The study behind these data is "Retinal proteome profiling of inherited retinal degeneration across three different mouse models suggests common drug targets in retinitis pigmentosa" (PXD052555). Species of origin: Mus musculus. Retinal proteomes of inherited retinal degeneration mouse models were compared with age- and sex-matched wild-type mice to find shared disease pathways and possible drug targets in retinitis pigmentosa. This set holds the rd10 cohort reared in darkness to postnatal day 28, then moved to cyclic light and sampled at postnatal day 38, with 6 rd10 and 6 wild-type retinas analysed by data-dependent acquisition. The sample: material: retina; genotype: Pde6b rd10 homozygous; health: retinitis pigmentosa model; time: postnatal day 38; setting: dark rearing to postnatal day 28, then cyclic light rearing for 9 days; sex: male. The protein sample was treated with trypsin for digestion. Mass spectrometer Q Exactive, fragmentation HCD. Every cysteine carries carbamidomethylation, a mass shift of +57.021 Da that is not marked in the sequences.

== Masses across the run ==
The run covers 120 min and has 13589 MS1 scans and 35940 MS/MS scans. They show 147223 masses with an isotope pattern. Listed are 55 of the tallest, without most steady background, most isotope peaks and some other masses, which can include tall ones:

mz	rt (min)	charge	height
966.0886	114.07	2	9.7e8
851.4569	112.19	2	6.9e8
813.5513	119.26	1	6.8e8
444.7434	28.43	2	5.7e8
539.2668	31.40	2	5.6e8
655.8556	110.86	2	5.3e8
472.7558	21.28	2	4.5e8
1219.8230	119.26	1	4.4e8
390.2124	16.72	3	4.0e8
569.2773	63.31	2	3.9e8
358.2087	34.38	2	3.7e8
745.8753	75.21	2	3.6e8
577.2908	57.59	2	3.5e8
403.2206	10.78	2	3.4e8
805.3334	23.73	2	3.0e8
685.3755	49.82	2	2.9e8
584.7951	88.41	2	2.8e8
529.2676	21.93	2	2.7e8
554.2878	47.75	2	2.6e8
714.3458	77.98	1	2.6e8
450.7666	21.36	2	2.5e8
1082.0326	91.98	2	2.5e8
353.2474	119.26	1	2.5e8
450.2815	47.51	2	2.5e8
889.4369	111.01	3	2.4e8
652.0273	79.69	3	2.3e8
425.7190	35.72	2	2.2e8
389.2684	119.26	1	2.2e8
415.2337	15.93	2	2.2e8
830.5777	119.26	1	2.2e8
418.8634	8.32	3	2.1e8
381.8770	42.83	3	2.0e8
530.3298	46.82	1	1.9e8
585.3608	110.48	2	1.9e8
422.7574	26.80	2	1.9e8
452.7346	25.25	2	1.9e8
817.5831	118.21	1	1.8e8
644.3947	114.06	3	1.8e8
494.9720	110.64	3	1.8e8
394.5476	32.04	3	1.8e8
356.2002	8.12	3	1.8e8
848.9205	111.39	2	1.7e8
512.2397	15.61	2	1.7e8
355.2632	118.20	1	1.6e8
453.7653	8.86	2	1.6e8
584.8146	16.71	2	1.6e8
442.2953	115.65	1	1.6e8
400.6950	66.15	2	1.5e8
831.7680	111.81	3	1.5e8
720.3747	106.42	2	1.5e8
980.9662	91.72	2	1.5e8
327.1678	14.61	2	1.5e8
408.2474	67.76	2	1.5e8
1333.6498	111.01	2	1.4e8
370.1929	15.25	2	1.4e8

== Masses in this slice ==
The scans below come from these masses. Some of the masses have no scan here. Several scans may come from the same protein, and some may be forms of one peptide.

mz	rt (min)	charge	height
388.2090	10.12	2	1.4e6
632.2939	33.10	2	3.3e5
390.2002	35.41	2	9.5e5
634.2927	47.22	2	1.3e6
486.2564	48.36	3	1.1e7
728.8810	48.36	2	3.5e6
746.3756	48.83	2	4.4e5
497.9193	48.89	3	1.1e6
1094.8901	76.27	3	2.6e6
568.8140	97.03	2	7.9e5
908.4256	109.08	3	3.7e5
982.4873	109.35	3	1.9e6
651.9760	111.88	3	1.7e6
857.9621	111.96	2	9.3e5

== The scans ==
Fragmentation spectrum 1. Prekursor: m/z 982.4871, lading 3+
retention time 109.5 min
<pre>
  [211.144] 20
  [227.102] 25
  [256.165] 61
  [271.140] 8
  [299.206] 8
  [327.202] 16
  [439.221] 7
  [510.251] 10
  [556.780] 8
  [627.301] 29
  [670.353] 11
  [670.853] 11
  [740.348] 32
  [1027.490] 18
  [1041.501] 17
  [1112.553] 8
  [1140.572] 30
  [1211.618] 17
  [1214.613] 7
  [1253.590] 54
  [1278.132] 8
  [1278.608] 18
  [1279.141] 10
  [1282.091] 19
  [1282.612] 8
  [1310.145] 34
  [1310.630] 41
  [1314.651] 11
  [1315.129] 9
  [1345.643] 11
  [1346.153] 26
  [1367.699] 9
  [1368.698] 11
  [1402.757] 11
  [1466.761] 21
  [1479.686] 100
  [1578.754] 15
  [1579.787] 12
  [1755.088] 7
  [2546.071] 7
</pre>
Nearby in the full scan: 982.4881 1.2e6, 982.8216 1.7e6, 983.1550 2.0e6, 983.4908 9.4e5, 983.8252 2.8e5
Peak labels:
y3 +YEK: 439.221
y4 +A: 510.251
y6 +TE: 740.348
y9 +SSL: 1027.490
y11 +PE: 1253.590
y11^2+: 627.301
y13 +PE: 1479.686
y14 +V: 1578.754
y24^2+: 1310.145
y25^2+ +A: 1345.643
b3 +AAL: 256.165
b4 +A: 327.202
b14: 1367.699
b15 +V: 1466.761
y24-CH4SO^2+: 1278.132
a4: 299.206
internal PE: 227.102
y25^2+ iso1: 1346.153
b14 iso1: 1368.698
Match: AALAGGTTM(ox)IIDHVVPEPESSLTEAYEK
How sure: fairly confident
Alternatives: -
Protein: Dihydropyrimidinase-related protein 3 (Dpysl3, Q62188)

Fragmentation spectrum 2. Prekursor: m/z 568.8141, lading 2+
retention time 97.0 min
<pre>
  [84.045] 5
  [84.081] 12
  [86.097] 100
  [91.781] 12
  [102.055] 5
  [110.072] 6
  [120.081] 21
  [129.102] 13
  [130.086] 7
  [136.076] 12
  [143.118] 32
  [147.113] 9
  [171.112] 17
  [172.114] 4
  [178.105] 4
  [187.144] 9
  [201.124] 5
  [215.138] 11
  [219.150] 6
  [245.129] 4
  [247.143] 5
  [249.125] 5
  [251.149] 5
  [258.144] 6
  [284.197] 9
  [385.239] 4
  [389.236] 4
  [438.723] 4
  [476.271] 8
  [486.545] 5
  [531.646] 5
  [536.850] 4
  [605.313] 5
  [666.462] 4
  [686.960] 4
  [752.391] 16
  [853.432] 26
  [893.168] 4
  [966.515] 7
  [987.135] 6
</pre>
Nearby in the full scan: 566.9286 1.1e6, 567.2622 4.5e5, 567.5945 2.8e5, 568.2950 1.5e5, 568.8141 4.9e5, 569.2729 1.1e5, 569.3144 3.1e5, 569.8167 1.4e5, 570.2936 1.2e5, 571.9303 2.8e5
Peak labels:
y1 +K: 147.113
y3 +LE: 389.236
y4 +S: 476.271
y5 +E: 605.313
y7 +TF: 853.432
y8 +I: 966.515
b2 +GL: 171.112
b3 +I: 284.197
y1-H2O: 129.102
y1-NH3: 130.086
y2-H2O: 258.144
a2: 143.118
internal IT-CO: 187.144
internal SL: 201.124
internal IT: 215.138
internal TF: 249.125
E-H2O immonium: 84.045
K-NH3 immonium: 84.081
L/I immonium: 86.097
E immonium: 102.055
F immonium: 120.081
b2 iso1: 172.114
Match: GLITFESLEK
How sure: confident
Alternatives: -
Protein: Plasminogen receptor (KT) (Plgrkt, Q9D3P8)

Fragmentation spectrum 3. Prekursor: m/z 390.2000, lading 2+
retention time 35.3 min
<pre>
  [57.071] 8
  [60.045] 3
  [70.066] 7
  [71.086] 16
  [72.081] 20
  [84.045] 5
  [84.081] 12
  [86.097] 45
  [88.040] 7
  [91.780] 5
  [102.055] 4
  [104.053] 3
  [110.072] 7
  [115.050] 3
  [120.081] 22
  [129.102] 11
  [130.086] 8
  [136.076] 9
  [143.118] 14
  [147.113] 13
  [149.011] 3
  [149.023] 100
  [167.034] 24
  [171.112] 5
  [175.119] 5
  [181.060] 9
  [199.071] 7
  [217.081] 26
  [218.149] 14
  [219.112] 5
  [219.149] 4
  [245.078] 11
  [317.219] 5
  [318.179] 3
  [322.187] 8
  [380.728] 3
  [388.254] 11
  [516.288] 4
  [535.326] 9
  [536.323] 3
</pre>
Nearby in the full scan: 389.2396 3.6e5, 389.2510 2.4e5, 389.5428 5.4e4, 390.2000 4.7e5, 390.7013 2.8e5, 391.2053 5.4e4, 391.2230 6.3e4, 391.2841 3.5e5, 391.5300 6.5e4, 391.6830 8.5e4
Peak labels:
y1 +K: 147.113
y2 +A: 218.149
y3 +V: 317.219
y4 +A: 388.254
y5 +F: 535.326
b2 +DE: 245.078
y1-H2O: 129.102
y1-NH3: 130.086
a1: 88.040
a2: 217.081
internal FAV: 318.179
V immonium: 72.081
E-H2O immonium: 84.045
K-NH3 immonium: 84.081
E immonium: 102.055
F immonium: 120.081
Match: DEFAVAK
How sure: confident
Alternatives: -
Protein: Alpha-2-macroglobulin-P (A2m, Q6GQT1)

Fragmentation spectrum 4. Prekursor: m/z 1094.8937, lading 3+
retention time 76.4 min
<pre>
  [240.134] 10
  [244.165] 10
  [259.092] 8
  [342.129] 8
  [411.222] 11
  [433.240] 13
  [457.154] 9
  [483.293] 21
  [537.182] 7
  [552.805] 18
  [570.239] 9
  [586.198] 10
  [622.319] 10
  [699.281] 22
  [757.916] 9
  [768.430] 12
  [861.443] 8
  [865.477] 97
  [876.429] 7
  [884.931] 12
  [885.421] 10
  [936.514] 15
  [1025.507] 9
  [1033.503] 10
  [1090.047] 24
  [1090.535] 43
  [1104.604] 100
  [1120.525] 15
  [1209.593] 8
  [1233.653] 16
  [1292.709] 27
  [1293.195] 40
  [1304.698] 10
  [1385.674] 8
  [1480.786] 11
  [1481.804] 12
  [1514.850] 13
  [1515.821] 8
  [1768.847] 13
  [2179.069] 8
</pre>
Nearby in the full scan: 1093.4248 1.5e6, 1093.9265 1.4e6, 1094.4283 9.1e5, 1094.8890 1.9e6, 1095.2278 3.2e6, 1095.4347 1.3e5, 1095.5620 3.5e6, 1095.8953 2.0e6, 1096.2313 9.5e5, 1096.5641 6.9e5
Peak labels:
y2 +PK: 244.165
y5 +PAA: 483.293
y8 +PST: 768.430
y9 +P: 865.477
y9^2+: 433.240
y10 +A: 936.514
y12 +PA: 1104.604
y12^2+: 552.805
y13 +E: 1233.653
y14 +A: 1304.698
y16^2+ +PL: 757.916
y28^2+: 1292.709
b5: 570.239
b6 +E: 699.281
b10: 1120.525
b13 +PPA: 1385.674
b18: 1768.847
b18^2+: 884.931
b21^2+ +PLA: 1025.507
b22 +E: 2179.069
b22^2+: 1090.047
b25^2+ +PAA: 1209.593
b18-NH3^2+: 876.429
internal APA: 240.134
internal PED: 342.129
internal PLAE: 411.222
internal PEDD: 457.154
internal PEDDE: 586.198
Match: LPEDDEPPARPPAPAGASPLAEPAAPPSTPAAPK
How sure: fairly confident
Alternatives: -
Protein: Reticulon-4 (Rtn4, Q99P72)

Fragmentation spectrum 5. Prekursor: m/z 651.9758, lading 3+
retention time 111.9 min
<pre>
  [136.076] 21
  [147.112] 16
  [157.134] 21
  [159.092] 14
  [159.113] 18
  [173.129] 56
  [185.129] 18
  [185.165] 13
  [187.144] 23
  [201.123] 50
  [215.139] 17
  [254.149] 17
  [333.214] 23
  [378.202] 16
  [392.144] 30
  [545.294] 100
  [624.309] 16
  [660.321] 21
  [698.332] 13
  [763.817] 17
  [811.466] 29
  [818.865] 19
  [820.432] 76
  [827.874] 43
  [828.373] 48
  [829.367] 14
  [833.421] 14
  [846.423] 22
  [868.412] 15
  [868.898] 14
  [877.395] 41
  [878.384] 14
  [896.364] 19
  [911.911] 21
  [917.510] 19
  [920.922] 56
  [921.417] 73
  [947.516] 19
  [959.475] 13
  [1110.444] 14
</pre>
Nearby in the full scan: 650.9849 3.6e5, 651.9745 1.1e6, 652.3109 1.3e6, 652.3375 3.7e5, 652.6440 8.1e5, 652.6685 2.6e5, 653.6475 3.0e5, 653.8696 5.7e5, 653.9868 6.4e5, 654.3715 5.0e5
Peak labels:
y1 +K: 147.112
y3 +SV: 333.214
y5 +PD: 545.294
y6 +D: 660.321
y8 +IW: 959.475
y12^2+: 698.332
y15^2+ +GSD: 827.874
y16^2+ +V: 877.395
y17^2+ +S: 920.922
b2 +IS: 201.123
b9: 896.364
y7-H2O: 828.373
y7-NH3: 829.367
y15-H2O^2+: 818.865
y16-H2O^2+: 868.412
y16-NH3^2+: 868.898
y17-H2O^2+: 911.911
a2: 173.129
W immonium: 159.092
y17^2+ iso1: 921.417
Match: ISVGSDADLVIWDPDSVK with a calcium ion in place of two protons (+37.947 Da) (unlocalised)
How sure: fairly confident
Alternatives: -
Protein: Dihydropyrimidinase-related protein 2 (Dpysl2, O08553)

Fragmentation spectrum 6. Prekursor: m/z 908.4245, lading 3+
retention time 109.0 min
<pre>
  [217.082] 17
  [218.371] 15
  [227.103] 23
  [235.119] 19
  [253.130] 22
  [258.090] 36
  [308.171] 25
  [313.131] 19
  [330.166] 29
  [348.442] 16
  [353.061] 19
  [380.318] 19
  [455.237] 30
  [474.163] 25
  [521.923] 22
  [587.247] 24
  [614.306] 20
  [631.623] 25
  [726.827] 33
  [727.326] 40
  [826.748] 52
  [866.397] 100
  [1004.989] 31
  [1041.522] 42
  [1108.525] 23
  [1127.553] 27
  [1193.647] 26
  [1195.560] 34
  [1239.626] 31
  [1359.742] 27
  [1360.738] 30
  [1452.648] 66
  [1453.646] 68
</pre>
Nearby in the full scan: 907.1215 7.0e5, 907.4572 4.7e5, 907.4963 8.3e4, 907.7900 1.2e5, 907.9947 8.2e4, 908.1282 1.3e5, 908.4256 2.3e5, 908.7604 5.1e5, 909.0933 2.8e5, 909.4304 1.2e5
Peak labels:
y7: 866.397
y9 +EL: 1108.525
y10 +S: 1195.560
y12 +PC: 1452.648
y12^2+: 726.827
b2 +SE: 217.082
b3 +I: 330.166
b6 +ANV: 614.306
internal PCSE: 474.163
internal PCSEL: 587.247
y12^2+ iso1: 727.326
y12 iso1: 1453.646
Match: SEIANVQSGANSLPCSELPCDLSFK
How sure: fairly confident
Alternatives: -
Protein: Reticulon-4 (Rtn4, Q99P72)

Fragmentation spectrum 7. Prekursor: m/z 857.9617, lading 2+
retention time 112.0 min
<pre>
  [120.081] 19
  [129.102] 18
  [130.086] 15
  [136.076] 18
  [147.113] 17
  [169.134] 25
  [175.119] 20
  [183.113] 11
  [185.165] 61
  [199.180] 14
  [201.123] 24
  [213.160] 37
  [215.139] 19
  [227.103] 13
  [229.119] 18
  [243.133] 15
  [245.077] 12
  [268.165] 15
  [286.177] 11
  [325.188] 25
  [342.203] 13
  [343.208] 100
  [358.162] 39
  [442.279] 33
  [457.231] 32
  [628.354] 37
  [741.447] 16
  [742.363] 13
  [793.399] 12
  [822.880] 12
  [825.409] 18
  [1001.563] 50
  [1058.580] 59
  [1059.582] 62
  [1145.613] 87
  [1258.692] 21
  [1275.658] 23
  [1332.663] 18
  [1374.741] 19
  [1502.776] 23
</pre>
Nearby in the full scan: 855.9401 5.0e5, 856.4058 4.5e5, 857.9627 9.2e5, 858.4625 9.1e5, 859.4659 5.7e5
Peak labels:
y1 +R: 175.119
y3 +PA: 343.208
y4 +V: 442.279
y5 +W: 628.354
y6 +I: 741.447
y8 +PY: 1001.563
y9 +G: 1058.580
y10 +S: 1145.613
y11 +L: 1258.692
y13 +ED: 1502.776
b2 +VI: 213.160
b3 +E: 342.203
b4 +D: 457.231
b8-H2O: 793.399
a2: 185.165
internal LS-H2O: 183.113
internal LS: 201.123
internal IE-CO: 215.139
internal DL: 229.119
internal IE: 243.133
internal ED: 245.077
internal VPA: 268.165
internal IED: 358.162
Y immonium: 136.076
y9 iso1: 1059.582
Match: VIEDLSGPYIWVPAR
How sure: confident
Alternatives: -
Protein: Disks large homolog 4 (Dlg4, Q62108)

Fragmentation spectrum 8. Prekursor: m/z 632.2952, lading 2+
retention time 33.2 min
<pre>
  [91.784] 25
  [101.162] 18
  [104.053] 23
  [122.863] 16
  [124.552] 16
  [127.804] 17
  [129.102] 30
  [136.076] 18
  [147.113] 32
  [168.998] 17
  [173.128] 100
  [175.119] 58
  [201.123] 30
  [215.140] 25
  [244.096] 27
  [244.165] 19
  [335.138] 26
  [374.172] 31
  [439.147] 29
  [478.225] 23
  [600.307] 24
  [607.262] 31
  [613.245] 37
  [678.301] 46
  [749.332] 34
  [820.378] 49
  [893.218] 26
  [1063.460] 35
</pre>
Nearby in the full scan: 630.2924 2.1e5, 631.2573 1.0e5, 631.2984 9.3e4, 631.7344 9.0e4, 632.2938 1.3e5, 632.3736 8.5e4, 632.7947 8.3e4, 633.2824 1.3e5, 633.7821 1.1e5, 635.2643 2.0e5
Peak labels:
y1 +R: 175.119
y4 +STD: 478.225
y5 +E: 607.262
y6 +A: 678.301
y7 +A: 749.332
y8 +A: 820.378
y11 +DGA: 1063.460
b2 +SL: 201.123
y3-NH3: 374.172
a2: 173.128
Match: SLDGAAAAESTDR
How sure: confident
Alternatives: -
Protein: Protein 4.1 (Epb41, P48193)

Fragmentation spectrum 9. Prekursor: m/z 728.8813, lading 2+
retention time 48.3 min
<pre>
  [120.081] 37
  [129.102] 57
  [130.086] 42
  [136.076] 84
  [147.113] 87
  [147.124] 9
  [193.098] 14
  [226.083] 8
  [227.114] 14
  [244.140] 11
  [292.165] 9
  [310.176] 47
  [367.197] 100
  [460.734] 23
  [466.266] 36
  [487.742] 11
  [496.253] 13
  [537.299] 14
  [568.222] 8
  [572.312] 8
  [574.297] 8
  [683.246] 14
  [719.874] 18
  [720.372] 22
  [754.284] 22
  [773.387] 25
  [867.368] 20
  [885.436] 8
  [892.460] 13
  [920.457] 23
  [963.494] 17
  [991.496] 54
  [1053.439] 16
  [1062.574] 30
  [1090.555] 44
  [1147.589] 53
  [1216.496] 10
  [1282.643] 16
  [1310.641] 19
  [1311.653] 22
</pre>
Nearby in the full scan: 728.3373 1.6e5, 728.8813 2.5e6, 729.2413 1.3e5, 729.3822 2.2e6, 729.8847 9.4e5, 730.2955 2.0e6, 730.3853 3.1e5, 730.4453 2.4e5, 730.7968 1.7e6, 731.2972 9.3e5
Peak labels:
y1 +K: 147.113
y2 +Y: 310.176
y3 +G: 367.197
y4 +V: 466.266
y5 +A: 537.299
y8 +SNF: 885.436
b2 +SR: 244.140
b5 +VTQ: 572.312
b7 +SN: 773.387
b8 +F: 920.457
b8^2+: 460.734
b9 +A: 991.496
b9^2+: 496.253
b10 +V: 1090.555
b11 +G: 1147.589
b11^2+: 574.297
b12 +Y: 1310.641
y1-H2O: 129.102
y1-NH3: 130.086
y2-H2O: 292.165
b2-NH3: 227.114
b9-NH3^2+: 487.742
a8: 892.460
a9: 963.494
a10: 1062.574
p-H2O^2+: 719.874
p-NH3^2+: 720.372
F immonium: 120.081
Y immonium: 136.076
b12 iso1: 1311.653
Match: SRVTQSNFAVGYK
How sure: confident
Alternatives: -
Protein: Non-selective voltage-gated ion channel VDAC1 (Vdac1, Q60932)

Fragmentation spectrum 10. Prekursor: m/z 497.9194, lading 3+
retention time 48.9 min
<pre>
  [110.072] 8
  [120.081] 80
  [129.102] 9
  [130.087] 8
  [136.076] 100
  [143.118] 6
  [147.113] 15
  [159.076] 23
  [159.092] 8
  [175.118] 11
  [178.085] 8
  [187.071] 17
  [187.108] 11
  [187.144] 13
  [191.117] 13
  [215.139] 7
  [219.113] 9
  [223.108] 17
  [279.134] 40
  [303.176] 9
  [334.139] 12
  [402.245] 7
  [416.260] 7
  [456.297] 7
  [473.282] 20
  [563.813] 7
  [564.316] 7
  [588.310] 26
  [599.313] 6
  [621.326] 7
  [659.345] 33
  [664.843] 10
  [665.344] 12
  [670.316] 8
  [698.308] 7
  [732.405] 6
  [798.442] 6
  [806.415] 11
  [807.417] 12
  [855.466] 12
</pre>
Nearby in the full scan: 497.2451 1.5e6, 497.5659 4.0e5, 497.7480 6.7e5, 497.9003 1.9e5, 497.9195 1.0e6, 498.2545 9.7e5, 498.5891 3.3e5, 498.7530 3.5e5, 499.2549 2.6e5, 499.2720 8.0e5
Peak labels:
y1 +K: 147.113
y7: 798.442
y8 +G: 855.466
y11^2+ +SAL: 563.813
y12^2+ +N(deam): 621.326
y13^2+ +S: 664.843
y1-H2O: 129.102
y1-NH3: 130.087
a2: 223.108
H immonium: 110.072
Y immonium: 136.076
y11^2+ iso1: 564.316
y13^2+ iso1: 665.344
Match: YSN(deam)SALGHVNSTIK
How sure: fairly confident
Alternatives: -
Protein: Reticulon-4 (Rtn4, Q99P72)

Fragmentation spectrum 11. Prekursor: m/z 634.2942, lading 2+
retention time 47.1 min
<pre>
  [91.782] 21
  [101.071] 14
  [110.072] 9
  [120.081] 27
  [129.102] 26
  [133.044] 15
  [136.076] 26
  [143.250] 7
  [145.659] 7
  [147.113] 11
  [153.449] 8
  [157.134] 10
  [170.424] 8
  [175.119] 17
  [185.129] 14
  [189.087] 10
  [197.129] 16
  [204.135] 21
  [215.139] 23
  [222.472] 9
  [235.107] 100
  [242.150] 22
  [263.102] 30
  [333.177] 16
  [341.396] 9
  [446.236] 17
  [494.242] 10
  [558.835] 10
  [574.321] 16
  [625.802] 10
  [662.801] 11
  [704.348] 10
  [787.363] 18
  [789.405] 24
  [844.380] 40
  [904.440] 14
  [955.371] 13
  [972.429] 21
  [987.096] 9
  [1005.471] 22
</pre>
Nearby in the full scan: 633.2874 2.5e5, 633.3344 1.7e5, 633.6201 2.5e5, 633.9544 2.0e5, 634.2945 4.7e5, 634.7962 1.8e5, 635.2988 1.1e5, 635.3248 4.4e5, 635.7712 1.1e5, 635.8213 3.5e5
Peak labels:
y1 +K: 147.113
y2 +G: 204.135
y3 +E: 333.177
y5 +LQ: 574.321
y7 +SQ: 789.405
y8 +D: 904.440
y9 +T: 1005.471
b2 +DF: 263.102
y1-H2O: 129.102
y9-H2O^2+: 494.242
a2: 235.107
internal QL: 242.150
Q immonium: 101.071
F immonium: 120.081
Match: DFTDSQLQEGK
How sure: confident
Alternatives: -
Protein: Transgelin (Tagln, P37804)

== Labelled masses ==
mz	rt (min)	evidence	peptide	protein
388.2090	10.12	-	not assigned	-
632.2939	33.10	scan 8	SLDGAAAAESTDR	Epb41
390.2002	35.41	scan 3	DEFAVAK	A2m
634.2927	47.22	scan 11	DFTDSQLQEGK	Tagln
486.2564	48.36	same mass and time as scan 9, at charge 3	SRVTQSNFAVGYK	Vdac1
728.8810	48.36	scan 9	SRVTQSNFAVGYK	Vdac1
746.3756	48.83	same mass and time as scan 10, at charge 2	YSN(deam)SALGHVNSTIK	Rtn4
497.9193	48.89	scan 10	YSN(deam)SALGHVNSTIK	Rtn4
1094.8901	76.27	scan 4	LPEDDEPPARPPAPAGASPLAEPAAPPSTPAAPK	Rtn4
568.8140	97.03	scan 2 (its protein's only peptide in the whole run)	GLITFESLEK	Plgrkt (rests on one peptide)
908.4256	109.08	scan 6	SEIANVQSGANSLPCSELPCDLSFK	Rtn4
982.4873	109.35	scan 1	AALAGGTTM(ox)IIDHVVPEPESSLTEAYEK	Dpysl3
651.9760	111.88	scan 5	ISVGSDADLVIWDPDSVK, carrying a calcium ion in place of two protons (+37.947 Da) at an undetermined site	Dpysl2
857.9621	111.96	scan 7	VIEDLSGPYIWVPAR	Dlg4

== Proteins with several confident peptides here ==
- Scans 4, 6 and 10: 3 peptides of Reticulon-4 (Rtn4, Q99P72). These scans cover residues 128-161, 870-894 and 1061-1074 of its 1162 residues.